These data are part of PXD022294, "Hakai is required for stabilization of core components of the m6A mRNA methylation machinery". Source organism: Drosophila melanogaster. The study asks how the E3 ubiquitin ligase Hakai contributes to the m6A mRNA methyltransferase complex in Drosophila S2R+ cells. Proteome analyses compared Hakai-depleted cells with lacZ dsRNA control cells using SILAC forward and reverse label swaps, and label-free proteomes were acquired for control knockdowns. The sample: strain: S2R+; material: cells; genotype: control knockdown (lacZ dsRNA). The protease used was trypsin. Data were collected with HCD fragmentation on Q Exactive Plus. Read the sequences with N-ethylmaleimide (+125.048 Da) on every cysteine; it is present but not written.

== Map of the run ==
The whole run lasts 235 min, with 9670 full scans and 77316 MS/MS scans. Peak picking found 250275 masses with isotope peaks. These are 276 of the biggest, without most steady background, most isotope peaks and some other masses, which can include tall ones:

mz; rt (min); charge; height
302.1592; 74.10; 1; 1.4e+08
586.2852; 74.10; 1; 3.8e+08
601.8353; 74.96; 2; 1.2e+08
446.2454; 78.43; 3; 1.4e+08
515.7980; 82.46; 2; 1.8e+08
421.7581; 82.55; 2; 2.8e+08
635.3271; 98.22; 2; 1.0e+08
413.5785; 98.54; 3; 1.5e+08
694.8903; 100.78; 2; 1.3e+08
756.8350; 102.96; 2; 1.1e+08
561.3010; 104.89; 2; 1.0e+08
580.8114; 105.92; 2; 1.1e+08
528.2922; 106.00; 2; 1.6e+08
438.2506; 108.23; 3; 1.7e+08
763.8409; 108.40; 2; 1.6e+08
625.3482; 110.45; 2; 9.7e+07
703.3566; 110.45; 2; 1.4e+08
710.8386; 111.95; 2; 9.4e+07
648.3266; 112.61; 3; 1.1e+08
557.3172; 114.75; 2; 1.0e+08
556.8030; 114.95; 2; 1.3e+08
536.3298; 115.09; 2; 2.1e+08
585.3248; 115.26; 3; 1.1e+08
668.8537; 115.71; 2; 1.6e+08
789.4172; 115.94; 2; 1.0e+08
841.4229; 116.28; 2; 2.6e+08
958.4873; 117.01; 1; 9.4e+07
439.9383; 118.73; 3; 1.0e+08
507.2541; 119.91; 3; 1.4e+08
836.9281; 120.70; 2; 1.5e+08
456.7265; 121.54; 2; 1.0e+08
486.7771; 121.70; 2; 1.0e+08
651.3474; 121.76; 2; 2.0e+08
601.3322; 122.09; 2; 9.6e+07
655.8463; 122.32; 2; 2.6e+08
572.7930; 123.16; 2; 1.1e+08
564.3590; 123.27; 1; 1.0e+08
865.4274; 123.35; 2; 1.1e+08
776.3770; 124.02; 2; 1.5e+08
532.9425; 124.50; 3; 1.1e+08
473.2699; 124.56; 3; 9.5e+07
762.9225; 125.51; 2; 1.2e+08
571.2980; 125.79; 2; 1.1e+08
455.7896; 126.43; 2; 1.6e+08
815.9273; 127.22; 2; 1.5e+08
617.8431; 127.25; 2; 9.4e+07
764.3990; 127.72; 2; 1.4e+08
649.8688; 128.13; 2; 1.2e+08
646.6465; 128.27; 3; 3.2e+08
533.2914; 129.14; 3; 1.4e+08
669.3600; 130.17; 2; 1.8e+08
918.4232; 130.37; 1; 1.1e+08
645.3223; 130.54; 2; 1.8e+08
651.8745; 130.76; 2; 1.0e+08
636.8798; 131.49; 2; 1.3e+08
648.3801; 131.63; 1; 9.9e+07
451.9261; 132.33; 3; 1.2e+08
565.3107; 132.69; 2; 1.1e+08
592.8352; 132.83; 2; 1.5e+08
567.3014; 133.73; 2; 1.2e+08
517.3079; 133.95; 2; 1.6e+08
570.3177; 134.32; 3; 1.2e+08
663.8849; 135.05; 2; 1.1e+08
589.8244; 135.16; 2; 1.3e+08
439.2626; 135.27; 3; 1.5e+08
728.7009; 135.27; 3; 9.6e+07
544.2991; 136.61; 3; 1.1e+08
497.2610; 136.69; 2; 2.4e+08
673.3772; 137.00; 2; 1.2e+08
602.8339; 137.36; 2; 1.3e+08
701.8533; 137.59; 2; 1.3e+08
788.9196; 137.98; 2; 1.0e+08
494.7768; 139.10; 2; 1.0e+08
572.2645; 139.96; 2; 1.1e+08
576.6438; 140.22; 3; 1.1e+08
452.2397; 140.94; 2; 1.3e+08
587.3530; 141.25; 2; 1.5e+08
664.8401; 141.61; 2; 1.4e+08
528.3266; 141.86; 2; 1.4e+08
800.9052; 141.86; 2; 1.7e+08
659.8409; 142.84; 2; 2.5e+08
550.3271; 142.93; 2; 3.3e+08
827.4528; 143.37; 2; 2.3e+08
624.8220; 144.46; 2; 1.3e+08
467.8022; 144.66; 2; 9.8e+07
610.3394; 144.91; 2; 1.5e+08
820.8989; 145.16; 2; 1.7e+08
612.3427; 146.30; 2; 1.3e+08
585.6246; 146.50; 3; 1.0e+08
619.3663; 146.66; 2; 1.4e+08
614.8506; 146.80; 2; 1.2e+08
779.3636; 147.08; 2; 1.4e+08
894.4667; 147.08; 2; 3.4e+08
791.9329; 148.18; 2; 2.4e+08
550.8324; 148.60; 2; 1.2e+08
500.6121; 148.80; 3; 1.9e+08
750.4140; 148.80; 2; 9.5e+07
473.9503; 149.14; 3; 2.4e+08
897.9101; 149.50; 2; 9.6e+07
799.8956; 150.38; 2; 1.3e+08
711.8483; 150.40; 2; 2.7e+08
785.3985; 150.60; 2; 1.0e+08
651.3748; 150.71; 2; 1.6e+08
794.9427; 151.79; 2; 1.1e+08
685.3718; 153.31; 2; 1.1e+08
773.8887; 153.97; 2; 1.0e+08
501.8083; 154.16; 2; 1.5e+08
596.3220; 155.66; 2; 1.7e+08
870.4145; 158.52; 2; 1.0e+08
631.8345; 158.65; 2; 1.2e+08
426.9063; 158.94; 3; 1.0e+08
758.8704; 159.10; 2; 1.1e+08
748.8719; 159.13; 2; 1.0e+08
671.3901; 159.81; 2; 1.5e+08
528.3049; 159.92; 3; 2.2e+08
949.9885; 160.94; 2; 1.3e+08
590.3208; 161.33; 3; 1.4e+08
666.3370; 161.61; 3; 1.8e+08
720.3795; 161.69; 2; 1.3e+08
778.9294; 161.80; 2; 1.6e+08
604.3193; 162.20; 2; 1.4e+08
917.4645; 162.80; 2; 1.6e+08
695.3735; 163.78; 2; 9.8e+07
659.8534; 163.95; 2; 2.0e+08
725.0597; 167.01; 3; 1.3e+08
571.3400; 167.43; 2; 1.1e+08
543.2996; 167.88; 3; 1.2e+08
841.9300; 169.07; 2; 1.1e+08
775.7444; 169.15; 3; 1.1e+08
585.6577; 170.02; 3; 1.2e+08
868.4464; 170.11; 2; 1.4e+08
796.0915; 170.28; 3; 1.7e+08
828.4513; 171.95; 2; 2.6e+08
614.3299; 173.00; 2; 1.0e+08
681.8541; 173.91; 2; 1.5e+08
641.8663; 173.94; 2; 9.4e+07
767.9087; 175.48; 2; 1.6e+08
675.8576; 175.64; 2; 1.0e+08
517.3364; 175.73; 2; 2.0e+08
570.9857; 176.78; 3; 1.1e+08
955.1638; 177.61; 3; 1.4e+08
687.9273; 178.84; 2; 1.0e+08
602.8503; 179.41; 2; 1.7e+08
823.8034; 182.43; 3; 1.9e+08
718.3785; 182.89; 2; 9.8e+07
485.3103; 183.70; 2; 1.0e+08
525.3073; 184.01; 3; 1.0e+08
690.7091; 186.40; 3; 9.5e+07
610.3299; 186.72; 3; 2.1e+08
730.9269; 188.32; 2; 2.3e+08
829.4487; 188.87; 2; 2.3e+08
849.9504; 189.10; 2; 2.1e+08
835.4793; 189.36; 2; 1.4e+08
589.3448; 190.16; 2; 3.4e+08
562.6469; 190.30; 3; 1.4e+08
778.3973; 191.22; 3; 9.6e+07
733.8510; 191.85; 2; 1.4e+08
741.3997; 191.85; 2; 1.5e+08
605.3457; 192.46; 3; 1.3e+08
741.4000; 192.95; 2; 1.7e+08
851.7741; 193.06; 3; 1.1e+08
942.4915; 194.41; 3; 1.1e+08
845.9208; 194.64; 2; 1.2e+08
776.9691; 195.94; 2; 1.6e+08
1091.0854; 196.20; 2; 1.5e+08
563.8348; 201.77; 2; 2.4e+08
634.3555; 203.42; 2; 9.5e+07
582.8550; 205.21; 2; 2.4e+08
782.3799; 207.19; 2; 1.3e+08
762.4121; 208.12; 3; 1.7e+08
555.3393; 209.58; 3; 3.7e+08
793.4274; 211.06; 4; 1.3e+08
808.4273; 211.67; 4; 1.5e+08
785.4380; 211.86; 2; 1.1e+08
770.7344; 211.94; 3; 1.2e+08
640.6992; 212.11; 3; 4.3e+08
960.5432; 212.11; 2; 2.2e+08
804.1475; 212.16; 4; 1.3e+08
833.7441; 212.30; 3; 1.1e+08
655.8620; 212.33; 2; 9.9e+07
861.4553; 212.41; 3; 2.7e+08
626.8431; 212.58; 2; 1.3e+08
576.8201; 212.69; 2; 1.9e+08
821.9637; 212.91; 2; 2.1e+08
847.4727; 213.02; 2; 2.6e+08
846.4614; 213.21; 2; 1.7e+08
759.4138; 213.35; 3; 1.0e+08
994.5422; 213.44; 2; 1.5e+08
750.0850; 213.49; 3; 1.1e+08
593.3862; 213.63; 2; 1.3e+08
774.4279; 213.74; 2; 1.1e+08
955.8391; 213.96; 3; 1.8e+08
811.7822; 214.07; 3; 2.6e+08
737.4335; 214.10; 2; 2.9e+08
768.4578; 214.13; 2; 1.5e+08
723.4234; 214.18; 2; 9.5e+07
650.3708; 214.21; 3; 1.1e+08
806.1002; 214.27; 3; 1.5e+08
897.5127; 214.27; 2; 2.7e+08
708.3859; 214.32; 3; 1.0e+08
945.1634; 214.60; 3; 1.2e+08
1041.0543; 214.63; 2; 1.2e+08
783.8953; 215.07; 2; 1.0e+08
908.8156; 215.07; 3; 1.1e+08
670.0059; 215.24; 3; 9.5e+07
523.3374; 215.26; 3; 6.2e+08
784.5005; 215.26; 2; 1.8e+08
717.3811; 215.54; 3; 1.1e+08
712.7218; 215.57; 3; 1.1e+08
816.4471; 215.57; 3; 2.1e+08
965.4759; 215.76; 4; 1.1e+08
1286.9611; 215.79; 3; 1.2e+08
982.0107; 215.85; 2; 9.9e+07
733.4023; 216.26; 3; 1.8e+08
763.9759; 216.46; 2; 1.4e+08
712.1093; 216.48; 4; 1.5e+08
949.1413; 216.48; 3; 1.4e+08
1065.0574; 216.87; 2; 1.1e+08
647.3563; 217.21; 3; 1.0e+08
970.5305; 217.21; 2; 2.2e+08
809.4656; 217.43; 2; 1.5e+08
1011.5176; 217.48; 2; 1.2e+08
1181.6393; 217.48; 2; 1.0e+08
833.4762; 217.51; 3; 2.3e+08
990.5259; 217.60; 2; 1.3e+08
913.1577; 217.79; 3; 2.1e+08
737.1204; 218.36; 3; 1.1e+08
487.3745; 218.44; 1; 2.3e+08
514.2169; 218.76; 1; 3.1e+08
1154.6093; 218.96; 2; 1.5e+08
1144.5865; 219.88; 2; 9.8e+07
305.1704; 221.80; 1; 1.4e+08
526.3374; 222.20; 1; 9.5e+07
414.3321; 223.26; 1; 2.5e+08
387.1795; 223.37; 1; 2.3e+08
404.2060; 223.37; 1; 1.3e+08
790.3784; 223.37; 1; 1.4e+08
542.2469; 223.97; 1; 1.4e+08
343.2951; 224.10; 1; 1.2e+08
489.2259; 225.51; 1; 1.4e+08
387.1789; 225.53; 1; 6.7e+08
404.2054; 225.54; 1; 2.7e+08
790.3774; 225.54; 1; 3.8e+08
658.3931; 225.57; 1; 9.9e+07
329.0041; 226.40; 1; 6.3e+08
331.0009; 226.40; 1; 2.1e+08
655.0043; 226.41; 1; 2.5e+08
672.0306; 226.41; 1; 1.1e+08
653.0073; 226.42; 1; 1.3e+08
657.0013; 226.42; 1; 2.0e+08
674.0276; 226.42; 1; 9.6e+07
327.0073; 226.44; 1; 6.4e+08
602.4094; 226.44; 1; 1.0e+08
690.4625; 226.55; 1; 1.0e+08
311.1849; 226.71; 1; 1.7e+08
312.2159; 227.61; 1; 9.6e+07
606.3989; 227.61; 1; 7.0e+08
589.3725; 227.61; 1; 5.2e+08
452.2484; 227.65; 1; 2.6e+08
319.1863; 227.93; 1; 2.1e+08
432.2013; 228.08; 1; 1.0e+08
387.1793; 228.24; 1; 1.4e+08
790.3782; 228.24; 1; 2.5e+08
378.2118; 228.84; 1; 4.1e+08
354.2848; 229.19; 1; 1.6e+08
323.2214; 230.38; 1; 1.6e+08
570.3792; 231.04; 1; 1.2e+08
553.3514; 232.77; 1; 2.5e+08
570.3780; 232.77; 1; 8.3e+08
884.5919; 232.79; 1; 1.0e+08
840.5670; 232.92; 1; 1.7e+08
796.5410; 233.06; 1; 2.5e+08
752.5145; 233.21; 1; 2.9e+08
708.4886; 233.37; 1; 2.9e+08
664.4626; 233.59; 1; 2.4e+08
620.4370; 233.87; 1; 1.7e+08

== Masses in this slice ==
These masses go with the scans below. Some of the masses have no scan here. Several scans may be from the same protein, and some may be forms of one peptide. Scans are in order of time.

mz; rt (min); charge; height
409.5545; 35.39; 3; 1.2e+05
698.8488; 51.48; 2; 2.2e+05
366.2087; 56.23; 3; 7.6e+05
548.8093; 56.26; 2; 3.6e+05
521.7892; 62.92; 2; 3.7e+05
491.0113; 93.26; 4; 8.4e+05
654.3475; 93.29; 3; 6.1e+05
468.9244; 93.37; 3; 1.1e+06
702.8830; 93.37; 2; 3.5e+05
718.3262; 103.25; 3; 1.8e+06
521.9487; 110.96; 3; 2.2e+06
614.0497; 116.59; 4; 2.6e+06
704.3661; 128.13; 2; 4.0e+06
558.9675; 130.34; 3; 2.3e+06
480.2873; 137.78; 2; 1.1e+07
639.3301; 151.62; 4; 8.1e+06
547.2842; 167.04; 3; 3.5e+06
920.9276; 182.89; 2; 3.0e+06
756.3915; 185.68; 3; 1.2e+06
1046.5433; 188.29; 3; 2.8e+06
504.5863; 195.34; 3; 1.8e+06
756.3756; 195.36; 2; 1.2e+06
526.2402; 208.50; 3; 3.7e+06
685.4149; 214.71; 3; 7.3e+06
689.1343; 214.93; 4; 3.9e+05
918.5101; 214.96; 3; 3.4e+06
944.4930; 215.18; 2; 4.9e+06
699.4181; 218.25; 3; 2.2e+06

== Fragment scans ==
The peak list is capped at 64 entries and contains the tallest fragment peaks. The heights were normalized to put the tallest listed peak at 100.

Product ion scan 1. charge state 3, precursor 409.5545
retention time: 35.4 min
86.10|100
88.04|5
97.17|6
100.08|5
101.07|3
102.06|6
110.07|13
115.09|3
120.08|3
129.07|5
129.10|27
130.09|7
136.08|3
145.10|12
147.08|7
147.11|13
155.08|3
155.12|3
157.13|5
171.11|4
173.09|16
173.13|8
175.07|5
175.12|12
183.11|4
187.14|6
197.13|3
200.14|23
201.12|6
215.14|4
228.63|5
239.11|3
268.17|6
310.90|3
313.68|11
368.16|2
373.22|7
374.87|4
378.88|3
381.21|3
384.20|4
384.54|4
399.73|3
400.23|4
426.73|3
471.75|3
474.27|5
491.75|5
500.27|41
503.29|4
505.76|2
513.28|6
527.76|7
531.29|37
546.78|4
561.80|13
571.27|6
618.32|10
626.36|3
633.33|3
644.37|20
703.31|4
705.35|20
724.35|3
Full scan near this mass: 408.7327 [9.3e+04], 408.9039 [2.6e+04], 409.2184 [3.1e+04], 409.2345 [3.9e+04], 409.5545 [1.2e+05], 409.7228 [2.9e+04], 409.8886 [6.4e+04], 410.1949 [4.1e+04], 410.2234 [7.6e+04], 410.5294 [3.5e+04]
Labelled peaks: no ion series assigned
Interpretation: no reliable match

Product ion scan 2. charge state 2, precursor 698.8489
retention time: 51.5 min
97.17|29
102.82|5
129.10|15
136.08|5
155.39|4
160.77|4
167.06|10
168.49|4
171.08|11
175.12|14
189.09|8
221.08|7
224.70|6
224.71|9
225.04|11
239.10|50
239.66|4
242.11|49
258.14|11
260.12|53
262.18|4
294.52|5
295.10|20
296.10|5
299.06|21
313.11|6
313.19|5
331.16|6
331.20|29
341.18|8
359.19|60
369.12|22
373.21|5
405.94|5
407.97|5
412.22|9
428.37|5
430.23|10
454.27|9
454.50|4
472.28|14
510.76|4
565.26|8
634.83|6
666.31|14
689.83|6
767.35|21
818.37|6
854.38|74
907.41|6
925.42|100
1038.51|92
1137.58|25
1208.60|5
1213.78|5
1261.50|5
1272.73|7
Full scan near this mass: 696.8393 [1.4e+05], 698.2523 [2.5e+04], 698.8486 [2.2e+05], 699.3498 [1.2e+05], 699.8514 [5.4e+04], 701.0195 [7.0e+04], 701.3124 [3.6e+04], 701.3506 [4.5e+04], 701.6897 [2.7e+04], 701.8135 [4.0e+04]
Labelled peaks: [(175.12, "y1 +R"), (565.26, "y5"), (666.31, "y6 +T"), (767.35, "y7 +T"), (854.38, "y8 +S"), (925.42, "y9 +A"), (1038.51, "y10 +I"), (1137.58, "y11 +V"), (1208.60, "y12 +A"), (189.09, "b2 +TS"), (260.12, "b3 +A"), (359.19, "b4 +V"), (472.28, "b5 +I"), (907.41, "y9-H2O"), (510.76, "y10-H2O²⁺"), (171.08, "b2-H2O"), (242.11, "b3-H2O"), (341.18, "b4-H2O"), (454.27, "b5-H2O"), (331.20, "a4"), (258.14, "int(SAV)"), (373.21, "int(IAST)")]
Interpretation: TSAVIASTTTSSDR, 99%
From: Protein hairless (H, Q02308)

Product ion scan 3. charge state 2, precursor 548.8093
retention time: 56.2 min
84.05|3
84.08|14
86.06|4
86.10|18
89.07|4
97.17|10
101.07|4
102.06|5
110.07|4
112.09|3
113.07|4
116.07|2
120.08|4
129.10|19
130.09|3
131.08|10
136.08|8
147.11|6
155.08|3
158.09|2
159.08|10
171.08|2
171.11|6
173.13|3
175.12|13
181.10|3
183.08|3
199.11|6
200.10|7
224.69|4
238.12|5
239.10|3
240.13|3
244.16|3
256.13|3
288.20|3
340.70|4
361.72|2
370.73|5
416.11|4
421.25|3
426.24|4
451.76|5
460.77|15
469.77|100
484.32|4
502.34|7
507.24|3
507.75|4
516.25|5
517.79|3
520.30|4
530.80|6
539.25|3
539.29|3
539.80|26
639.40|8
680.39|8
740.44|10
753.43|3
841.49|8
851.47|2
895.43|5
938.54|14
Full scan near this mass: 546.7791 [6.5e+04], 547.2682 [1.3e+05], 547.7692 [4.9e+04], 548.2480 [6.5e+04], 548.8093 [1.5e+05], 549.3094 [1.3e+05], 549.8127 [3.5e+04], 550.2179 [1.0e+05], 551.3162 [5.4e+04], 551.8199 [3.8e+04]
Labelled peaks: [(175.12, "y1 +R"), (288.20, "y2 +L"), (502.34, "y4 +TL"), (639.40, "y5 +H"), (740.44, "y6 +T"), (370.73, "y6²⁺"), (841.49, "y7 +T"), (421.25, "y7²⁺"), (938.54, "y8 +P"), (469.77, "y8²⁺"), (520.30, "y9²⁺ +T"), (159.08, "b2 +GT"), (256.13, "b3 +P"), (158.09, "y1-NH3"), (484.32, "y4-H2O"), (361.72, "y6-H2O²⁺"), (460.77, "y8-H2O²⁺"), (238.12, "b3-H2O"), (131.08, "a2"), (539.80, "precursor-H2O²⁺"), (171.11, "int(TP-CO)"), (181.10, "int(TP-H2O)"), (199.11, "int(TP)"), (86.10, "immonium L/I"), (110.07, "immonium H"), (112.09, "immonium R-NH3")]
Interpretation: GTPTTHTLLR, 99%
From: Transcription-associated protein 1 (Nipped-A, Q8I8U7)

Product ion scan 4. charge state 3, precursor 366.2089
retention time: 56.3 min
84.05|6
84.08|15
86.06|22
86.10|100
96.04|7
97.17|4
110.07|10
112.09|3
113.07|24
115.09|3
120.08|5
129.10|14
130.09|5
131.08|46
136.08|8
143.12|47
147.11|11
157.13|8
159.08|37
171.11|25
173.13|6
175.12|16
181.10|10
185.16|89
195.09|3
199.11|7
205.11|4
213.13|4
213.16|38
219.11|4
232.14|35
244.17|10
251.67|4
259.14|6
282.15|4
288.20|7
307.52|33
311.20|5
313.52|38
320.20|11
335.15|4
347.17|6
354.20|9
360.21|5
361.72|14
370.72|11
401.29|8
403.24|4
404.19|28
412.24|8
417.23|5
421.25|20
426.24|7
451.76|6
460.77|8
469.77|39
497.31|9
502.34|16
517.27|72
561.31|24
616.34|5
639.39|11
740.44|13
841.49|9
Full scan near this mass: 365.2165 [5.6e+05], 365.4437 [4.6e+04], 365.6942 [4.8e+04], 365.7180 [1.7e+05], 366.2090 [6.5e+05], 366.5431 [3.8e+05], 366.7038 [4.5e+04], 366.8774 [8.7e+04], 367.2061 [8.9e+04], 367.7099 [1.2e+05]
Same neutral mass as scan 3, in a different charge state and at about the same time. The peaks in common include scan 3's y2, y4, y5, y6, y6²⁺, y7, y7²⁺ and y8²⁺.
Labelled peaks: [(175.12, "y1 +R"), (288.20, "y2 +L"), (401.29, "y3 +L"), (502.34, "y4 +T"), (251.67, "y4²⁺"), (639.39, "y5 +H"), (320.20, "y5²⁺"), (740.44, "y6 +T"), (370.72, "y6²⁺"), (841.49, "y7 +T"), (421.25, "y7²⁺"), (469.77, "y8²⁺ +P"), (313.52, "y8³⁺"), (159.08, "b2 +GT"), (311.20, "y5-H2O²⁺"), (361.72, "y6-H2O²⁺"), (412.24, "y7-H2O²⁺"), (460.77, "y8-H2O²⁺"), (131.08, "a2"), (360.21, "precursor-H2O³⁺"), (86.10, "immonium L/I"), (110.07, "immonium H"), (112.09, "immonium R-NH3")]
Interpretation: GTPTTHTLLR, 99%
From: Transcription-associated protein 1 (Nipped-A, Q8I8U7)

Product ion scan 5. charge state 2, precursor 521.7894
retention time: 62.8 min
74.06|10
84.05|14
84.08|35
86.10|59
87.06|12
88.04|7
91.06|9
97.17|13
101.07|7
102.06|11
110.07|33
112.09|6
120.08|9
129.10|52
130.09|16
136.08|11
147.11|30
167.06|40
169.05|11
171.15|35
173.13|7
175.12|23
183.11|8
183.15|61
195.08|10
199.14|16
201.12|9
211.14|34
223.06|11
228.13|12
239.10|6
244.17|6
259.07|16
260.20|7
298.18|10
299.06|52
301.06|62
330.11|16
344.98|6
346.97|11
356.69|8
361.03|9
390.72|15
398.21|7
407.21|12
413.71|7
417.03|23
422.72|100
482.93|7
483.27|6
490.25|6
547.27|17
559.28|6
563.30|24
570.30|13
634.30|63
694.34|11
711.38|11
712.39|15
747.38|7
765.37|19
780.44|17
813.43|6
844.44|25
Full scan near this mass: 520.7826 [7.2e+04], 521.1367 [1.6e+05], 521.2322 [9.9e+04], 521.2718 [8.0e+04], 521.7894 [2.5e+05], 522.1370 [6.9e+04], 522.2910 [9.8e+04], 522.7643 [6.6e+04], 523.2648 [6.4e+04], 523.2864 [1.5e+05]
Labelled peaks: [(175.12, "y1 +R"), (547.27, "y4 +PQM[Oxidation]"), (634.30, "y5 +S"), (747.38, "y6 +I"), (844.44, "y7 +P"), (422.72, "y7²⁺"), (199.14, "b2 +VV"), (483.27, "y4-CH4SO"), (570.30, "y5-CH4SO"), (780.44, "y7-CH4SO"), (390.72, "y7-CH4SO²⁺"), (413.71, "y7-H2O²⁺"), (171.15, "a2"), (298.18, "int(PIS)"), (84.05, "immonium Q-NH3"), (86.10, "immonium L/I"), (101.07, "immonium Q"), (112.09, "immonium R-NH3")]
Interpretation: VVPISPQM[Oxidation]R, 99%
From: Transcription-associated protein 1 (Nipped-A, Q8I8U7)

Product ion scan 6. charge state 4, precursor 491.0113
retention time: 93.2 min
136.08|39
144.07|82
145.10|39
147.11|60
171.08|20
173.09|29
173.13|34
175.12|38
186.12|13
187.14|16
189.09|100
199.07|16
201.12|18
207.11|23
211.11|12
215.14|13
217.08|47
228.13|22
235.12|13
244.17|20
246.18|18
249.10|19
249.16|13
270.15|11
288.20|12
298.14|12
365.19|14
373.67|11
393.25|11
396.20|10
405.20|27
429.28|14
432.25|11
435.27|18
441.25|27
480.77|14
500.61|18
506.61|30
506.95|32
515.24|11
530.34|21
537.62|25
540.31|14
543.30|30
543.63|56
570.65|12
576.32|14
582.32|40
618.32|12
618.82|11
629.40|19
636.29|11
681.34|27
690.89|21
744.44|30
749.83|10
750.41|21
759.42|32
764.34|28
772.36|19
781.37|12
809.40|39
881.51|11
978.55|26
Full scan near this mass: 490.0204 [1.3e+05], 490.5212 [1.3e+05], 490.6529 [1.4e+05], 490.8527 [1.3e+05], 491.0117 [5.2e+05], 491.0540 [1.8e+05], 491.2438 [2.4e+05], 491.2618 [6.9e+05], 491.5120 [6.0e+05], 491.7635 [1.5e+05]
Labelled peaks: [(147.11, "y1 +K"), (246.18, "y2 +V"), (393.25, "y3 +F"), (744.44, "y6 +TLH"), (881.51, "y7 +H"), (441.25, "y7²⁺"), (978.55, "y8 +P"), (540.31, "y9²⁺ +T"), (690.89, "y12²⁺ +STI"), (759.42, "y13²⁺ +H"), (506.61, "y13³⁺"), (582.32, "y15³⁺ +VQ"), (217.08, "b2 +DT"), (432.25, "y7-H2O²⁺"), (480.77, "y8-H2O²⁺"), (750.41, "y13-H2O²⁺"), (199.07, "b2-H2O"), (298.14, "b3-H2O"), (189.09, "a2"), (365.19, "int(VQH)"), (506.95, "y13³⁺ 13C")]
Interpretation: DTVQHSTITPHTLHFVK, 99%
From: Transcription-associated protein 1 (Nipped-A, Q8I8U7)

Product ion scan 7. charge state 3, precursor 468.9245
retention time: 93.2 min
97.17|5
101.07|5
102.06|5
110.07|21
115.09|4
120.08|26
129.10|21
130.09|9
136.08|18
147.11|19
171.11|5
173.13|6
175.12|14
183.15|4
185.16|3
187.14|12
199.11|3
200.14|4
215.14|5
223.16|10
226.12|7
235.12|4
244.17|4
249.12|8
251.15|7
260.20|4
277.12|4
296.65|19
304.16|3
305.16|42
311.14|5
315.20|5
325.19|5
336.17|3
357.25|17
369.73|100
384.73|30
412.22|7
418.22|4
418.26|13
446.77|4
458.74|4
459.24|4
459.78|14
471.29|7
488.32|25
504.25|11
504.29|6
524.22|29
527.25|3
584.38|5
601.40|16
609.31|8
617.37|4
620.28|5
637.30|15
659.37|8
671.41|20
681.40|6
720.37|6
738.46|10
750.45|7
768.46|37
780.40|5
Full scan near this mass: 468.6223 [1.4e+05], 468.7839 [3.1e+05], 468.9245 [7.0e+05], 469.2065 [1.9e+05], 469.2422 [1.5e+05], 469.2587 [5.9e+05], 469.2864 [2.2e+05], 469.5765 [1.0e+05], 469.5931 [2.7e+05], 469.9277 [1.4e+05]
Labelled peaks: [(147.11, "y1 +K"), (260.20, "y2 +I"), (357.25, "y3 +P"), (471.29, "y4 +N"), (584.38, "y5 +I"), (671.41, "y6 +S"), (768.46, "y7 +P"), (384.73, "y7²⁺"), (524.22, "b6"), (637.30, "b7 +I"), (129.10, "y1-H2O"), (130.09, "y1-NH3"), (750.45, "y7-H2O"), (620.28, "b7-NH3"), (458.74, "b10-H2O²⁺"), (101.07, "a2"), (609.31, "a7"), (325.19, "int(NIP)"), (412.22, "int(NIPS)"), (110.07, "immonium H"), (459.24, "b10-H2O²⁺ 13C")]
Interpretation: GASHGNIPSINPIK, 99%
From: Transcription-associated protein 1 (Nipped-A, Q8I8U7)

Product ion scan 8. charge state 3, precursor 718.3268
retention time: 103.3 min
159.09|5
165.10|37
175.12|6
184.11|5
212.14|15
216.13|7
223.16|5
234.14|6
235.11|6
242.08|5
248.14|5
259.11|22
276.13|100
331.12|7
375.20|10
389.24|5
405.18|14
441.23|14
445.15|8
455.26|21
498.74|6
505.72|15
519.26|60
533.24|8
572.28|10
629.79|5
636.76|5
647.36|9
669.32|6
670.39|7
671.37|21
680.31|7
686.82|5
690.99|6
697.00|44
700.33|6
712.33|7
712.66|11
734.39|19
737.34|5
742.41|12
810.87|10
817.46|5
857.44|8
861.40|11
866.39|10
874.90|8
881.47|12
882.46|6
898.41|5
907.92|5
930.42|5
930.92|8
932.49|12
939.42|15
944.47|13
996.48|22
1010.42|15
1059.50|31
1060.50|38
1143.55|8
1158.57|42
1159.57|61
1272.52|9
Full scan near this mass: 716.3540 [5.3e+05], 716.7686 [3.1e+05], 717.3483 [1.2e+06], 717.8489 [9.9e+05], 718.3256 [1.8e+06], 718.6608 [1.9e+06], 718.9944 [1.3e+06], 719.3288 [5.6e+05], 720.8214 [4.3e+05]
Labelled peaks: [(519.26, "y5"), (647.36, "y6 +K"), (734.39, "y7 +S"), (441.23, "y8²⁺ +F"), (996.48, "y9 +D"), (498.74, "y9²⁺"), (1143.55, "y10 +F"), (572.28, "y10²⁺"), (629.79, "y11²⁺ +D"), (686.82, "y12²⁺ +N"), (737.34, "y13²⁺ +T"), (810.87, "y14²⁺ +F"), (874.90, "y15²⁺ +Q"), (939.42, "y16²⁺ +E"), (669.32, "y17³⁺ +K"), (276.13, "b2 +M[Oxidation]K"), (405.18, "b3 +E"), (533.24, "b4 +Q"), (680.31, "b5 +F"), (1010.42, "b8 +TND"), (505.72, "b8²⁺"), (1272.52, "b10 +FD"), (636.76, "b10²⁺"), (866.39, "b14²⁺"), (930.42, "b16²⁺ +GA"), (455.26, "y5-CH4SO"), (670.39, "y7-CH4SO"), (817.46, "y8-CH4SO"), (932.49, "y9-CH4SO"), (930.92, "y16-NH3²⁺"), (212.14, "b2-CH4SO"), (259.11, "b2-NH3"), (697.00, "precursor-CH4SO³⁺"), (712.33, "precursor-H2O³⁺"), (712.66, "precursor-NH3³⁺"), (216.13, "int(SK)"), (235.11, "int(FS)"), (331.12, "int(TND)")]
Interpretation: M[Oxidation]KEQFTNDFDFSKPGAM[Oxidation]K, 99%
From: Transcription-associated protein 1 (Nipped-A, Q8I8U7)
Further peaks fit a co-eluting peptide: FQVDSDAPNALEK [z=2] - b3 375.20, y3 389.24, y6 671.37, y7 742.41, y8 857.44, y9 944.47, y10 1059.50, y11 1158.57

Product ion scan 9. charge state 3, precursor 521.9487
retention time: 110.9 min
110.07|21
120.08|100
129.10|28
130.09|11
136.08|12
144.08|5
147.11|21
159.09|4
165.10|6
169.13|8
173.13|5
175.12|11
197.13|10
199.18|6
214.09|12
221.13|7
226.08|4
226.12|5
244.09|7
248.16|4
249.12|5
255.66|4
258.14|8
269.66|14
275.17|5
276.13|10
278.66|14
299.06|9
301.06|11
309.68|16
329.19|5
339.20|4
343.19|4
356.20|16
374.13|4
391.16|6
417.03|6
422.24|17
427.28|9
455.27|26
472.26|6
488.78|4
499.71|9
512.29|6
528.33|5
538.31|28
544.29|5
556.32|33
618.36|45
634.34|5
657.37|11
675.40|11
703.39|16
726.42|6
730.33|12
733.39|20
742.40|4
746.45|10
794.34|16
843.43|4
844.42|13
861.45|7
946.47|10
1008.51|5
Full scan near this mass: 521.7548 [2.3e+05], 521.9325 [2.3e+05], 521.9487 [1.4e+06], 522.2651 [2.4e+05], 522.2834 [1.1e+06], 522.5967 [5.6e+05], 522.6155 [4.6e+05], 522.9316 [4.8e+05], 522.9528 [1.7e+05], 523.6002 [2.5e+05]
Labelled peaks: [(147.11, "y1 +K"), (275.17, "y2 +Q"), (422.24, "y3 +F"), (618.36, "y5 +PV"), (309.68, "y5²⁺"), (733.39, "y6 +D"), (861.45, "y7 +Q"), (1008.51, "y8 +F"), (356.20, "b3 +RAQ"), (455.27, "b4 +V"), (556.32, "b5 +T"), (278.66, "b5²⁺"), (703.39, "b6 +F"), (946.47, "b8 +QD"), (129.10, "y1-H2O"), (130.09, "y1-NH3"), (258.14, "y2-NH3"), (844.42, "y7-NH3"), (538.31, "b5-H2O"), (269.66, "b5-H2O²⁺"), (343.19, "b6-H2O²⁺"), (427.28, "a4"), (528.33, "a5"), (675.40, "a6"), (169.13, "int(PV-CO)"), (197.13, "int(PV)"), (221.13, "int(TF-CO)"), (244.09, "int(QD)"), (249.12, "int(TF)"), (276.13, "int(FQ)"), (391.16, "int(FQD)"), (472.26, "int(PVFQ)"), (120.08, "immonium F")]
Interpretation: RAQVTFQDPVFQK, 99%
From: Transcription-associated protein 1 (Nipped-A, Q8I8U7)

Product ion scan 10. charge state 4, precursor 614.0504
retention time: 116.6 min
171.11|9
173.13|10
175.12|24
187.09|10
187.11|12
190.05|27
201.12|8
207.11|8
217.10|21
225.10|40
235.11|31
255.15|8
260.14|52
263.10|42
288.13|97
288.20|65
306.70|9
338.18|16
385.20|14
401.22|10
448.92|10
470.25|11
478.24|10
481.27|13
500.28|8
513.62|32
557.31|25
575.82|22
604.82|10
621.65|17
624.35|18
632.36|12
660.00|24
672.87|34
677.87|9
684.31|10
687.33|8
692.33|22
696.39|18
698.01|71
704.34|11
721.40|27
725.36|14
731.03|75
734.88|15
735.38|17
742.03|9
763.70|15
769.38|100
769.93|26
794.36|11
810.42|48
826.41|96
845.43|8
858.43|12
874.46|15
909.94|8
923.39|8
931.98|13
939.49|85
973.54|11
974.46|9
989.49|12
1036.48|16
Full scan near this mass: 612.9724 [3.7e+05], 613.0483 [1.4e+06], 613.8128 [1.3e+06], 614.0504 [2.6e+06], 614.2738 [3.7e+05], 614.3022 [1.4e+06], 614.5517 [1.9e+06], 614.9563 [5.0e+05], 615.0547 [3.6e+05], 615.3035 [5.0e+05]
Labelled peaks: [(175.12, "y1 +R"), (575.82, "y9²⁺"), (632.36, "y10²⁺ +L"), (696.39, "y11²⁺ +Q"), (810.42, "y12²⁺ +C"), (874.46, "y13²⁺ +K"), (931.98, "y14²⁺ +D"), (621.65, "y14³⁺"), (989.49, "y15²⁺ +D"), (660.00, "y15³⁺"), (698.01, "y16³⁺ +N"), (731.03, "y17³⁺ +V"), (769.38, "y18³⁺ +D"), (263.10, "b2 +FD"), (235.11, "a2")]
Interpretation: FDVNDDKCQLNQHRPVPFR, 99%
From: Transcription-associated protein 1 (Nipped-A, Q8I8U7)

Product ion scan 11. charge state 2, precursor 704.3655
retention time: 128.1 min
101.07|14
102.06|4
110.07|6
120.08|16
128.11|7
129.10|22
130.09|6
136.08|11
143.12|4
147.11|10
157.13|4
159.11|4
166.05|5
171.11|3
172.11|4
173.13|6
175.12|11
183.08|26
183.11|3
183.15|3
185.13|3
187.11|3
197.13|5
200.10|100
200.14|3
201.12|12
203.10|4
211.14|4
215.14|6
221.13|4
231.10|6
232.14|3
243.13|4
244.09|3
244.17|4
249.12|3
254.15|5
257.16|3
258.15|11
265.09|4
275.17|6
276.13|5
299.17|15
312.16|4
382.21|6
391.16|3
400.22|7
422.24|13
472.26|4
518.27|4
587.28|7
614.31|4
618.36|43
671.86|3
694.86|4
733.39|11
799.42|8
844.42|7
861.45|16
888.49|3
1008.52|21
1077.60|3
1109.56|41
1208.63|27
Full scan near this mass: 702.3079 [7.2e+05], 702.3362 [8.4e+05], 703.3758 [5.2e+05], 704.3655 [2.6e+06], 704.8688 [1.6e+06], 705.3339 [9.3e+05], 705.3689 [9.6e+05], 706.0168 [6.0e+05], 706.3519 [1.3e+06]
Against scan 9, this peptide measures about 156.11 Da lighter. Shared peaks include that scan's y1, y2, y3, y5, y6, y7 and y8. Moved by the same mass: scan 9's b3 to 200.10 (b2 here), b4 to 299.17 (b3 here), b5 to 400.22 (b4 here).
Labelled peaks: [(147.11, "y1 +K"), (275.17, "y2 +Q"), (422.24, "y3 +F"), (618.36, "y5 +PV"), (733.39, "y6 +D"), (861.45, "y7 +Q"), (1008.52, "y8 +F"), (1109.56, "y9 +T"), (1208.63, "y10 +V"), (200.10, "b2 +AQ"), (299.17, "b3 +V"), (400.22, "b4 +T"), (129.10, "y1-H2O"), (130.09, "y1-NH3"), (257.16, "y2-H2O"), (258.15, "y2-NH3"), (844.42, "y7-NH3"), (183.08, "b2-NH3"), (382.21, "b4-H2O"), (172.11, "a2"), (173.13, "int(VT-CO)"), (183.11, "int(VT-H2O)"), (197.13, "int(PV)"), (201.12, "int(VT)"), (221.13, "int(TF-CO)"), (244.09, "int(QD)"), (249.12, "int(TF)"), (276.13, "int(FQ)"), (312.16, "int(DPV)"), (391.16, "int(FQD)"), (472.26, "int(PVFQ)"), (101.07, "immonium Q"), (120.08, "immonium F")]
Interpretation: AQVTFQDPVFQK, 99%
From: Transcription-associated protein 1 (Nipped-A, Q8I8U7)

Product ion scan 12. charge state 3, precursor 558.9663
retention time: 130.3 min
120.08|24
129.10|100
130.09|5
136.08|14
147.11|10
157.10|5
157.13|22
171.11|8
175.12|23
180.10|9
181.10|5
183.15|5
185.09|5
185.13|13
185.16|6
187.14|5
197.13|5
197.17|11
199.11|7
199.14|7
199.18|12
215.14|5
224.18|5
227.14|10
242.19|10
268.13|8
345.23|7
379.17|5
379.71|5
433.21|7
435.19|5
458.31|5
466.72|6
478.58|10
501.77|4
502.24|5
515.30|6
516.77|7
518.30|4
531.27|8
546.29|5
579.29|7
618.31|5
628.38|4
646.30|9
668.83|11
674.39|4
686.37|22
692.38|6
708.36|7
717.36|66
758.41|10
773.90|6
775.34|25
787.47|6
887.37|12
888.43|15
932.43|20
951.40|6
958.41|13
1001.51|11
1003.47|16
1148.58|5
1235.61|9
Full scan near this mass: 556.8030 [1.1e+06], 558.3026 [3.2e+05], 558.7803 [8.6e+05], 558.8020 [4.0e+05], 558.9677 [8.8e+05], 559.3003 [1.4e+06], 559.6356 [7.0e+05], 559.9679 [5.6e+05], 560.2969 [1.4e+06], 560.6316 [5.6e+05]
Labelled peaks: [(175.12, "y1 +R"), (531.27, "y3 +KC"), (646.30, "y4 +D"), (775.34, "y5 +E"), (888.43, "y6 +I"), (1001.51, "y7 +L"), (1148.58, "y8 +F"), (1235.61, "y9 +S"), (618.31, "y9²⁺"), (668.83, "y10²⁺ +T"), (717.36, "y11²⁺ +P"), (478.58, "y11³⁺"), (773.90, "y12²⁺ +L"), (242.19, "b2 +KL"), (674.39, "b6"), (787.47, "b7 +L"), (379.17, "y5-H2O²⁺"), (708.36, "y11-H2O²⁺"), (224.18, "b2-H2O"), (433.21, "int(PTSF)"), (546.29, "int(PTSFL)"), (120.08, "immonium F")]
Interpretation: KLPTSFLIEDKCR, 99%
From: Transcription-associated protein 1 (Nipped-A, Q8I8U7)

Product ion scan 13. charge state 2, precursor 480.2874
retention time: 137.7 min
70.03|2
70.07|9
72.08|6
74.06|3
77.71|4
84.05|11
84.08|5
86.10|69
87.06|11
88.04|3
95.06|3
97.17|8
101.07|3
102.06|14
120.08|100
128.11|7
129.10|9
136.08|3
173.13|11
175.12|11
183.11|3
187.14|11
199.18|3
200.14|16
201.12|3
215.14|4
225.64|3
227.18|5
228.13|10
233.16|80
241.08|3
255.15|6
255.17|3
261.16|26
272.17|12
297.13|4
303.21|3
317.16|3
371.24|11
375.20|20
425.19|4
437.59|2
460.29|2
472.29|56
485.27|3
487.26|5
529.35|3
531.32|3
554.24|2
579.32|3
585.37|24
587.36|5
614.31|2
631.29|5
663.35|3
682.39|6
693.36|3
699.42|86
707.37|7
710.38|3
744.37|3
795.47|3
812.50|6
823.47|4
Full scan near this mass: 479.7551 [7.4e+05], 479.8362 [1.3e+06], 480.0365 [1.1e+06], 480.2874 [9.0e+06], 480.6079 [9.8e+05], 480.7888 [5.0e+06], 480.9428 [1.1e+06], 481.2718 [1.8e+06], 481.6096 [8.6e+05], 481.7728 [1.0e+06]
Labelled peaks: [(175.12, "y1 +R"), (272.17, "y2 +P"), (371.24, "y3 +V"), (472.29, "y4 +T"), (585.37, "y5 +I"), (699.42, "y6 +N"), (812.50, "y7 +L"), (261.16, "b2 +FL"), (375.20, "b3 +N"), (255.15, "y2-NH3"), (228.13, "y4-NH3²⁺"), (682.39, "y6-NH3"), (795.47, "y7-NH3"), (233.16, "a2"), (173.13, "int(TV-CO)"), (183.11, "int(TV-H2O)"), (187.14, "int(IT-CO)"), (201.12, "int(TV)"), (215.14, "int(IT)"), (70.07, "immonium P"), (72.08, "immonium V"), (74.06, "immonium T"), (86.10, "immonium L/I"), (87.06, "immonium N"), (120.08, "immonium F")]
Interpretation: FLNITVPR, 99%
From: Transcription-associated protein 1 (Nipped-A, Q8I8U7)

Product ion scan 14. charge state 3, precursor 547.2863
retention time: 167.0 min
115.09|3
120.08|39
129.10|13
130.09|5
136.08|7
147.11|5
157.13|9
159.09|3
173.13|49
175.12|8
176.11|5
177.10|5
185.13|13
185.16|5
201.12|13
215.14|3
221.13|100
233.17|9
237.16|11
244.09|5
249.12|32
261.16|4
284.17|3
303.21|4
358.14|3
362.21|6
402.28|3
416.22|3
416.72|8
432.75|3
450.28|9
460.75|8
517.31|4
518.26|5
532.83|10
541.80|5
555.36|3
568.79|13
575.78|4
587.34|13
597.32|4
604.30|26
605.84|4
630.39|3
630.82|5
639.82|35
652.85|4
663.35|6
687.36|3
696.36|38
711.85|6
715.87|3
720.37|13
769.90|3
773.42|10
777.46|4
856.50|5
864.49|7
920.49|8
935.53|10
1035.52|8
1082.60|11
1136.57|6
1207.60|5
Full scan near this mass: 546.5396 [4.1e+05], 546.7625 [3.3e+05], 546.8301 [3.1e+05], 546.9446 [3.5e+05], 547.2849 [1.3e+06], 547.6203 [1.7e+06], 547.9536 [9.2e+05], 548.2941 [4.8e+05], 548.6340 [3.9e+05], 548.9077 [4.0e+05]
Labelled peaks: [(147.11, "y1 +K"), (303.21, "y2 +R"), (450.28, "y3 +F"), (587.34, "y4 +H"), (773.42, "y5 +W"), (920.49, "y6 +F"), (460.75, "y6²⁺"), (1035.52, "y7 +D"), (518.26, "y7²⁺"), (1136.57, "y8 +T"), (568.79, "y8²⁺"), (1207.60, "y9 +A"), (604.30, "y9²⁺"), (639.82, "y10²⁺ +A"), (696.36, "y11²⁺ +L"), (769.90, "y12²⁺ +F"), (249.12, "b2 +TF"), (362.21, "b3 +L"), (129.10, "y1-H2O"), (130.09, "y1-NH3"), (630.82, "y10-H2O²⁺"), (687.36, "y11-H2O²⁺"), (221.13, "a2"), (157.13, "int(LA-CO)"), (185.13, "int(LA)"), (233.17, "int(FL-CO)"), (261.16, "int(FL)"), (120.08, "immonium F"), (159.09, "immonium W")]
Interpretation: TFLAATDFWHFRK, 99%
From: Transcription-associated protein 1 (Nipped-A, Q8I8U7)

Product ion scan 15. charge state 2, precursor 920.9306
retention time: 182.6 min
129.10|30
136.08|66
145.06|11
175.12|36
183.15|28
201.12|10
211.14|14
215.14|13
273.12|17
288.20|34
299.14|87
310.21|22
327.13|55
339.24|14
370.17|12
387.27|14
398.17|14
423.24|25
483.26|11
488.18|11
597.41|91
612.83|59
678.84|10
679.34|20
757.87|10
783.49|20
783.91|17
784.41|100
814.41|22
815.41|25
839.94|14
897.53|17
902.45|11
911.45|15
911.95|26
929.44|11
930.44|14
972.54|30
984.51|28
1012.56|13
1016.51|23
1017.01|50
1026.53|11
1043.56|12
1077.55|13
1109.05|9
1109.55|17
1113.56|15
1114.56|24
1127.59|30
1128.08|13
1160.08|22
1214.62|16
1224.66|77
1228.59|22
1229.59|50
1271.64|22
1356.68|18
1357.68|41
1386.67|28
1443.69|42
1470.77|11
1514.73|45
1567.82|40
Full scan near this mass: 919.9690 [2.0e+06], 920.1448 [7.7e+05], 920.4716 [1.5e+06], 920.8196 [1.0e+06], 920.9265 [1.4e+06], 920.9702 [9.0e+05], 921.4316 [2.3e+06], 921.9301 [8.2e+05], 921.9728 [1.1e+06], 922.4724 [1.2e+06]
Labelled peaks: no ion series assigned
Interpretation: unknown
Some peaks fit a peptide that may have been co-isolated: SGQPIKDALDYIDFTR [z=2] - b2 145.06, y1 175.12, b3 273.12, b4 370.17, y3 423.24, b5 483.26, y6 814.41, y7 929.44, y9 1113.56, y10 1228.59, y11 1356.68

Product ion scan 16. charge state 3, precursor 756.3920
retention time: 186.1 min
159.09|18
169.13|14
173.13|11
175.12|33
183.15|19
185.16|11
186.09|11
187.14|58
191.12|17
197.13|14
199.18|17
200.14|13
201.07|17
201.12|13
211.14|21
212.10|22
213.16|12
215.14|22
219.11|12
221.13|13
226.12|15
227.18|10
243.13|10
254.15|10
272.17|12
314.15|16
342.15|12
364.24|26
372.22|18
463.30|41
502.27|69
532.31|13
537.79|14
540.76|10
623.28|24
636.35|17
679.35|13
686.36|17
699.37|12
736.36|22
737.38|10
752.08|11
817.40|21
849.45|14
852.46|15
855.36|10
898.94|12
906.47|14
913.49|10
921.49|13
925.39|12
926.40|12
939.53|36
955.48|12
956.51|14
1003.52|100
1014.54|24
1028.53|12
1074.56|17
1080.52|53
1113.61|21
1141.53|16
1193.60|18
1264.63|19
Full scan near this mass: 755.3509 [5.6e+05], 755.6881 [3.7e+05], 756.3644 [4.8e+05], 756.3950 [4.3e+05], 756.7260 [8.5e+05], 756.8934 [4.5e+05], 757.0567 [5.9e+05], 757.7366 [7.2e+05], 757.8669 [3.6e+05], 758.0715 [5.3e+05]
Labelled peaks: no ion series assigned
Interpretation: none found

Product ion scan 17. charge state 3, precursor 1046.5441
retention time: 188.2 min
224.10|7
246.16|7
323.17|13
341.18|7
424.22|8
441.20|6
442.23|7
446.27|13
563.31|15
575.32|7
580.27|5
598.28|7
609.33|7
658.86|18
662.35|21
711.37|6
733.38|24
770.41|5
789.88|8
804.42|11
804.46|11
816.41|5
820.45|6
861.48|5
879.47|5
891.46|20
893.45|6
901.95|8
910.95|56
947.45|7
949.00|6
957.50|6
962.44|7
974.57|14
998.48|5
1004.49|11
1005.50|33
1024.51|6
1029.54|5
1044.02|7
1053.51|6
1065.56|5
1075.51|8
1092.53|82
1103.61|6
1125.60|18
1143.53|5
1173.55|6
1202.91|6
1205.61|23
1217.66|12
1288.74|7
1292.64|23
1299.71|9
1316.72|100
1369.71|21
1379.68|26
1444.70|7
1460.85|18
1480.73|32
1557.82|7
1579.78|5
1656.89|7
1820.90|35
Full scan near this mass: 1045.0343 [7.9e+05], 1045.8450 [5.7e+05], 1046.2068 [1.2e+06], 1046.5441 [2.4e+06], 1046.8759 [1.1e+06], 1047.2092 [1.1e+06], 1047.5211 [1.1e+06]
Labelled peaks: [(246.16, "y2 +AR"), (446.27, "y4 +SL"), (575.32, "y5 +E"), (662.35, "y6 +S"), (733.38, "y7 +A"), (804.42, "y8 +A"), (891.46, "y9 +S"), (1005.50, "y10 +N"), (1092.53, "y11 +S"), (1205.61, "y12 +I"), (1292.64, "y13 +S"), (1379.68, "y14 +S"), (1480.73, "y15 +T"), (1579.78, "y16 +V"), (1820.90, "y19 +PGS"), (910.95, "y19²⁺"), (804.46, "b8"), (861.48, "b9 +G"), (974.57, "b10 +I"), (1103.61, "b11 +E"), (1217.66, "b12 +N"), (609.33, "b12²⁺"), (1316.72, "b13 +V"), (658.86, "b13²⁺"), (1557.82, "b16 +PGS"), (1656.89, "b17 +V"), (879.47, "b18²⁺ +T"), (1075.51, "y11-NH3"), (901.95, "y19-H2O²⁺"), (770.41, "b16-H2O²⁺"), (820.45, "b17-NH3²⁺"), (957.50, "b20-H2O²⁺"), (341.18, "int(VPGS)"), (442.23, "int(PGSVT)")]
Interpretation: KLGSTFGIGIENVPGSVTSSISNSAASESLAR isolated at M+1, 99%
From: Transcription-associated protein 1 (Nipped-A, Q8I8U7)

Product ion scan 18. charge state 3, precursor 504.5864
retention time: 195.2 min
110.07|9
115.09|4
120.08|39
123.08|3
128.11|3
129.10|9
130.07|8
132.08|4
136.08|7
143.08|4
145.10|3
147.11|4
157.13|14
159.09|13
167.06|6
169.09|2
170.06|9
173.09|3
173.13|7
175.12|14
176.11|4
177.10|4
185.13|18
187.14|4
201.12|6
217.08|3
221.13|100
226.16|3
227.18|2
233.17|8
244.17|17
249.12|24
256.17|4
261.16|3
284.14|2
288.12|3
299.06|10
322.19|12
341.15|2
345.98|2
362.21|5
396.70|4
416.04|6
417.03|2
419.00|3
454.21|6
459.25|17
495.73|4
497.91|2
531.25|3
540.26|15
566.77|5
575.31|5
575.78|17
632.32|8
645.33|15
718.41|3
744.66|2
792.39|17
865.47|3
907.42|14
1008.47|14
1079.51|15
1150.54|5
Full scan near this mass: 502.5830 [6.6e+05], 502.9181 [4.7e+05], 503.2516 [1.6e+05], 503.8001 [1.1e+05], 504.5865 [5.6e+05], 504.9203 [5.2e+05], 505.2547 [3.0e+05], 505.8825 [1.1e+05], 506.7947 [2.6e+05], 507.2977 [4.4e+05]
Against scan 14, the neutral mass is about 128.10 Da lighter. Recurring here: scan 14's b2 and b3. Shifted by that mass: that scan's y2 to 175.12 (y1 here), y3 to 322.19 (y2 here), y4 to 459.25 (y3 here), y5 to 645.33 (y4 here), y6 to 792.39 (y5 here).
Labelled peaks: [(175.12, "y1 +R"), (322.19, "y2 +F"), (459.25, "y3 +H"), (645.33, "y4 +W"), (792.39, "y5 +F"), (396.70, "y5²⁺"), (907.42, "y6 +D"), (454.21, "y6²⁺"), (1008.47, "y7 +T"), (1079.51, "y8 +A"), (540.26, "y8²⁺"), (1150.54, "y9 +A"), (575.78, "y9²⁺"), (632.32, "y10²⁺ +L"), (249.12, "b2 +TF"), (362.21, "b3 +L"), (495.73, "y7-H2O²⁺"), (531.25, "y8-H2O²⁺"), (566.77, "y9-H2O²⁺"), (221.13, "a2"), (115.09, "int(AA-CO)"), (143.08, "int(AA)"), (145.10, "int(AT-CO)"), (157.13, "int(LA-CO)"), (173.09, "int(AT)"), (185.13, "int(LA)"), (217.08, "int(TD)"), (233.17, "int(FL-CO)"), (256.17, "int(LAA)"), (261.16, "int(FL)"), (288.12, "int(ATD)"), (110.07, "immonium H"), (120.08, "immonium F"), (159.09, "immonium W")]
Interpretation: TFLAATDFWHFR, 99%
From: Transcription-associated protein 1 (Nipped-A, Q8I8U7)

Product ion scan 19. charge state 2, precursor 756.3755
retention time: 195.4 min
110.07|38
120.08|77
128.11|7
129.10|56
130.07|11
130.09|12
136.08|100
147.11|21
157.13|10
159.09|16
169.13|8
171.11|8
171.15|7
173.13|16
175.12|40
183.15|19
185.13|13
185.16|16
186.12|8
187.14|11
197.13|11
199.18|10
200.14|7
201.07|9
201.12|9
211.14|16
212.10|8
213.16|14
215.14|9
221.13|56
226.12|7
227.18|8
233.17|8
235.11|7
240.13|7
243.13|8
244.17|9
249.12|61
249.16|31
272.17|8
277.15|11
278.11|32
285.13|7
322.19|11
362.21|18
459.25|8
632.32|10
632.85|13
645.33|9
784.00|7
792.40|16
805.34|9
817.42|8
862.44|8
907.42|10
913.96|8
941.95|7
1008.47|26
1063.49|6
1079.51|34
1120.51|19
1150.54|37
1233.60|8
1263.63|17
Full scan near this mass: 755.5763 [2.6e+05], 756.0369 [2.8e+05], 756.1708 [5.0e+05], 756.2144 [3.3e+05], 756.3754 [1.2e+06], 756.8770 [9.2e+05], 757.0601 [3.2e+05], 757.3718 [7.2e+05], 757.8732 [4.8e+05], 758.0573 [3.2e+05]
The same neutral mass as scan 18, at another charge and at about the same time. The peaks in common include scan 18's y3, y4, y5, y6, y7, y8, y9 and y10²⁺.
Labelled peaks: [(175.12, "y1 +R"), (322.19, "y2 +F"), (459.25, "y3 +H"), (645.33, "y4 +W"), (792.40, "y5 +F"), (907.42, "y6 +D"), (1008.47, "y7 +T"), (1079.51, "y8 +A"), (1150.54, "y9 +A"), (1263.63, "y10 +L"), (632.32, "y10²⁺"), (249.12, "b2 +TF"), (362.21, "b3 +L"), (221.13, "a2"), (157.13, "int(LA-CO)"), (185.13, "int(LA)"), (285.13, "int(HF)"), (110.07, "immonium H"), (120.08, "immonium F"), (159.09, "immonium W")]
Interpretation: TFLAATDFWHFR, 99%
From: Transcription-associated protein 1 (Nipped-A, Q8I8U7)

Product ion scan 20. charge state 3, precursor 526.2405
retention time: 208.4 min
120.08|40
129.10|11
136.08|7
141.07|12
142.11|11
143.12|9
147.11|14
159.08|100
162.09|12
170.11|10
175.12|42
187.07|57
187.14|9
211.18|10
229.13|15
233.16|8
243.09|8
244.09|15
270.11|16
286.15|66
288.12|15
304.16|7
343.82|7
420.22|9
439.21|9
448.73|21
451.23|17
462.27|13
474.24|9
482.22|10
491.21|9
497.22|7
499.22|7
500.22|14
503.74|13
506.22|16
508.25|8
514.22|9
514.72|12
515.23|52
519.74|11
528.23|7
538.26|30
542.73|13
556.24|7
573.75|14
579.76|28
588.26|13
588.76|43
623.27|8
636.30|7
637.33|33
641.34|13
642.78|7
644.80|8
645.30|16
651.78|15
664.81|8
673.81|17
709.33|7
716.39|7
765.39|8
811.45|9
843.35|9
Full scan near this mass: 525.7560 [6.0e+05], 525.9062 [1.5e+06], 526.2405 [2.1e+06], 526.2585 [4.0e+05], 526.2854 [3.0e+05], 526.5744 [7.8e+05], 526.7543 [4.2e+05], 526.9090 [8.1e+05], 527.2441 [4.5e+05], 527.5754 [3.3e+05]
Labelled peaks: no ion series assigned
Interpretation: unknown

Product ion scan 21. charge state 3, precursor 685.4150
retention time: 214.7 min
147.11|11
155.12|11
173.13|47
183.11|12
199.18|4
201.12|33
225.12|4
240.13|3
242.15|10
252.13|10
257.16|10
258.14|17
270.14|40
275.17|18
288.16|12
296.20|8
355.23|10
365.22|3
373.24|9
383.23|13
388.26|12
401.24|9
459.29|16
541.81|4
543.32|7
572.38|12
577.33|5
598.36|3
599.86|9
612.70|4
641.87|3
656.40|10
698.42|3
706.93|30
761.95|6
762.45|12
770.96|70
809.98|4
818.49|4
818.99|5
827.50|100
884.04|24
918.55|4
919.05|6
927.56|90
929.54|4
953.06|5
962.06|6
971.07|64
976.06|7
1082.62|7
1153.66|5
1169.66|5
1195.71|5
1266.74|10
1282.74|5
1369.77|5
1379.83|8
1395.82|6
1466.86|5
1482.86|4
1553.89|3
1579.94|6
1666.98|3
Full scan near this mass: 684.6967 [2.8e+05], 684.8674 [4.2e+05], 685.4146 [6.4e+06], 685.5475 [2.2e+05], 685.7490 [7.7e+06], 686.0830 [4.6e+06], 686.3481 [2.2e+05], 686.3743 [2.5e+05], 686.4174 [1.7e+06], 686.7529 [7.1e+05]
Labelled peaks: [(147.11, "y1 +K"), (275.17, "y2 +Q"), (388.26, "y3 +L"), (459.29, "y4 +A"), (572.38, "y5 +I"), (929.54, "y8 +DEI"), (543.32, "y9²⁺ +R"), (599.86, "y10²⁺ +L"), (656.40, "y11²⁺ +I"), (706.93, "y12²⁺ +T"), (770.96, "y13²⁺ +Q"), (827.50, "y14²⁺ +L"), (884.04, "y15²⁺ +I"), (927.56, "y16²⁺ +S"), (971.07, "y17²⁺ +S"), (201.12, "b2 +LS"), (288.16, "b3 +S"), (401.24, "b4 +I"), (1369.77, "b12"), (1482.86, "b13 +I"), (1666.98, "b15 +IA"), (257.16, "y2-H2O"), (258.14, "y2-NH3"), (1395.82, "y12-NH3"), (698.42, "y12-NH3²⁺"), (761.95, "y13-H2O²⁺"), (762.45, "y13-NH3²⁺"), (818.49, "y14-H2O²⁺"), (818.99, "y14-NH3²⁺"), (918.55, "y16-H2O²⁺"), (919.05, "y16-NH3²⁺"), (962.06, "y17-H2O²⁺"), (183.11, "b2-H2O"), (270.14, "b3-H2O"), (383.23, "b4-H2O"), (173.13, "a2"), (373.24, "a4"), (242.15, "int(LQ)"), (355.23, "int(ILQ)")]
Interpretation: LSSILQTILRDEIIALQK, 99%
From: Transcription-associated protein 1 (Nipped-A, Q8I8U7)

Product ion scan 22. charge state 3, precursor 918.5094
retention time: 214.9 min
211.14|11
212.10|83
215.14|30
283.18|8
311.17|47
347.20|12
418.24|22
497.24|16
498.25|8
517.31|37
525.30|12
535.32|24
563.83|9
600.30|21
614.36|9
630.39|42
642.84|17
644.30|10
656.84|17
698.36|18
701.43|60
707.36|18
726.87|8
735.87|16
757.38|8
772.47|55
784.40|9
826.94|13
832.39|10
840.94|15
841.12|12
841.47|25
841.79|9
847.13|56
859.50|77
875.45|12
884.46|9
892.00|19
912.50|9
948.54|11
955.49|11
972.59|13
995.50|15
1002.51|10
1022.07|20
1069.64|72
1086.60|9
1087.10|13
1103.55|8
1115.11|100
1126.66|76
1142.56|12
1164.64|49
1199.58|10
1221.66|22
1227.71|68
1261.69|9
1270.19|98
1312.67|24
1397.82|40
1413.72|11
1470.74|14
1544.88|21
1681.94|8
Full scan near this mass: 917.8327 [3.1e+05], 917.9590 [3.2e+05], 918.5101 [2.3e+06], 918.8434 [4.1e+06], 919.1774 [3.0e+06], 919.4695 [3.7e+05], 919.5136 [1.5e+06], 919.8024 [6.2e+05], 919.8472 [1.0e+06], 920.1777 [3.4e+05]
Labelled peaks: [(347.20, "y3 +TAR"), (418.24, "y4 +A"), (517.31, "y5 +V"), (630.39, "y6 +I"), (701.43, "y7 +A"), (772.47, "y8 +A"), (859.50, "y9 +S"), (972.59, "y10 +L"), (1069.64, "y11 +P"), (535.32, "y11²⁺"), (1126.66, "y12 +G"), (563.83, "y12²⁺"), (1227.71, "y13 +T"), (614.36, "y13²⁺"), (1397.82, "y15 +GI"), (1544.88, "y16 +F"), (1681.94, "y17 +H"), (841.47, "y17²⁺"), (892.00, "y18²⁺ +T"), (948.54, "y19²⁺ +I"), (1022.07, "y20²⁺ +F"), (1086.60, "y21²⁺ +E"), (1115.11, "y22²⁺ +G"), (1164.64, "y23²⁺ +V"), (1221.66, "y24²⁺ +N"), (1270.19, "y25²⁺ +P"), (847.13, "y25³⁺"), (215.14, "b2 +LT"), (525.30, "b5 +PNV"), (1413.72, "b13"), (707.36, "b13²⁺"), (1261.69, "y25-NH3²⁺"), (698.36, "b13-H2O²⁺"), (912.50, "precursor-H2O³⁺"), (211.14, "int(PL)"), (212.10, "int(PN)"), (311.17, "int(PNV)"), (497.24, "int(PNVGE)"), (644.30, "int(PNVGEF)"), (1087.10, "y21²⁺ 13C")]
Interpretation: LTPNVGEFITHFGITGPLSAAIVATAR, 90%
From: Transcription-associated protein 1 (Nipped-A, Q8I8U7)

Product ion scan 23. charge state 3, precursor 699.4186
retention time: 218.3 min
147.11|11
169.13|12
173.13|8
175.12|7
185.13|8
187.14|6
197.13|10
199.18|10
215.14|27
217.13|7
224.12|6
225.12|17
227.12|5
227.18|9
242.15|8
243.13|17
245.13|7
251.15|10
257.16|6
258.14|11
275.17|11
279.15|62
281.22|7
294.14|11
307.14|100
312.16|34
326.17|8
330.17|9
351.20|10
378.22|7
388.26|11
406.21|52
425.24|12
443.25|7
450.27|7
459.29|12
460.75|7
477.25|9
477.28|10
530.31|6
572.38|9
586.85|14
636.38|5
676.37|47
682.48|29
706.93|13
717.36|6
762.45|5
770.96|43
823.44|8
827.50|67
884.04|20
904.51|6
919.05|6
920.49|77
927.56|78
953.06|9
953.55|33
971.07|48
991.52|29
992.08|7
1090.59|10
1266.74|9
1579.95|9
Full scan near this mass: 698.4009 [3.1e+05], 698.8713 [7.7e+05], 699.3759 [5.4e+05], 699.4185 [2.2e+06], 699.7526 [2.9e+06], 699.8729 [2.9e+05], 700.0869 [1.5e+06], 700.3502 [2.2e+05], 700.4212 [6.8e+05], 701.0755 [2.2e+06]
Relative to scan 21, the neutral mass is about 42.01 Da heavier. Recurring here: scan 21's y4, y5, y12²⁺, y13²⁺, y14²⁺, y15²⁺, y16²⁺ and y17²⁺. Moved by the same mass: that scan's b2 to 243.13, b3 to 330.17, b4 to 443.25.
Labelled peaks: [(147.11, "y1 +K"), (275.17, "y2 +Q"), (388.26, "y3 +L"), (459.29, "y4 +A"), (572.38, "y5 +I"), (706.93, "y12²⁺"), (770.96, "y13²⁺ +Q"), (827.50, "y14²⁺ +L"), (884.04, "y15²⁺ +I"), (927.56, "y16²⁺ +S"), (971.07, "y17²⁺ +S"), (243.13, "b2 +[Acetyl]-LS"), (330.17, "b3 +S"), (443.25, "b4 +I"), (257.16, "y2-H2O"), (258.14, "y2-NH3"), (762.45, "y13-NH3²⁺"), (919.05, "y16-NH3²⁺"), (225.12, "b2-H2O"), (312.16, "b3-H2O"), (425.24, "b4-H2O"), (215.14, "a2")]
Interpretation: [Acetyl]-LSSILQTILRDEIIALQK, 75%
From: Transcription-associated protein 1 (Nipped-A, Q8I8U7), if the peptide is right

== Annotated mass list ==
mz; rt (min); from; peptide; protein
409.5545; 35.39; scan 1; unknown; -
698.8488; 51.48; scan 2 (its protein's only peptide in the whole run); TSAVIASTTTSSDR; H (rests on one peptide)
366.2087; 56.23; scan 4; GTPTTHTLLR; Nipped-A
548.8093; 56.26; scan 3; GTPTTHTLLR; Nipped-A
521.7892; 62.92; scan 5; VVPISPQM[Oxidation]R; Nipped-A
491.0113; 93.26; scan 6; DTVQHSTITPHTLHFVK; Nipped-A
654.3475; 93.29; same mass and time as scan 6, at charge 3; DTVQHSTITPHTLHFVK; Nipped-A
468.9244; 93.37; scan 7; GASHGNIPSINPIK; Nipped-A
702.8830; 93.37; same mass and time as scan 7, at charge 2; GASHGNIPSINPIK; Nipped-A
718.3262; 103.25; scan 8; M[Oxidation]KEQFTNDFDFSKPGAM[Oxidation]K; Nipped-A
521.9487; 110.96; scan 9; RAQVTFQDPVFQK; Nipped-A
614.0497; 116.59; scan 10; FDVNDDKCQLNQHRPVPFR; Nipped-A
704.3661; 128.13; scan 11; AQVTFQDPVFQK; Nipped-A
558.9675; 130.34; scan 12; KLPTSFLIEDKCR; Nipped-A
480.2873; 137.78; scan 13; FLNITVPR; Nipped-A
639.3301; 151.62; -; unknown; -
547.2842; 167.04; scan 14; TFLAATDFWHFRK; Nipped-A
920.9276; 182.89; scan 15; unknown; -
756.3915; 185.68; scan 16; unknown; -
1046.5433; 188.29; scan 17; KLGSTFGIGIENVPGSVTSSISNSAASESLAR isolated at M+1; Nipped-A
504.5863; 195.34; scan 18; TFLAATDFWHFR; Nipped-A
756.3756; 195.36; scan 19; TFLAATDFWHFR; Nipped-A
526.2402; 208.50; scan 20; unknown; -
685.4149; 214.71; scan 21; LSSILQTILRDEIIALQK; Nipped-A
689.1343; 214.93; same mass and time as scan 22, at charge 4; LTPNVGEFITHFGITGPLSAAIVATAR; Nipped-A
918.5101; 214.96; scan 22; LTPNVGEFITHFGITGPLSAAIVATAR; Nipped-A
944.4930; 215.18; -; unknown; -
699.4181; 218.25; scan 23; [Acetyl]-LSSILQTILRDEIIALQK (uncertain); Nipped-A, if the peptide is right

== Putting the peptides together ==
- Scans 3, 4, 5, 6, 7, 8, 9, 10, 11, 12, 13, 14, 17, 18, 19, 21 and 22: 15 peptides of Transcription-associated protein 1 (Nipped-A, Q8I8U7). These scans cover residues 3206-3219, 3283-3362, 3383-3395, 3495-3511, 3555-3564, 3587-3599, 3641-3686 and 3695-3712 of its 3790 residues. Scan 23 may belong here too.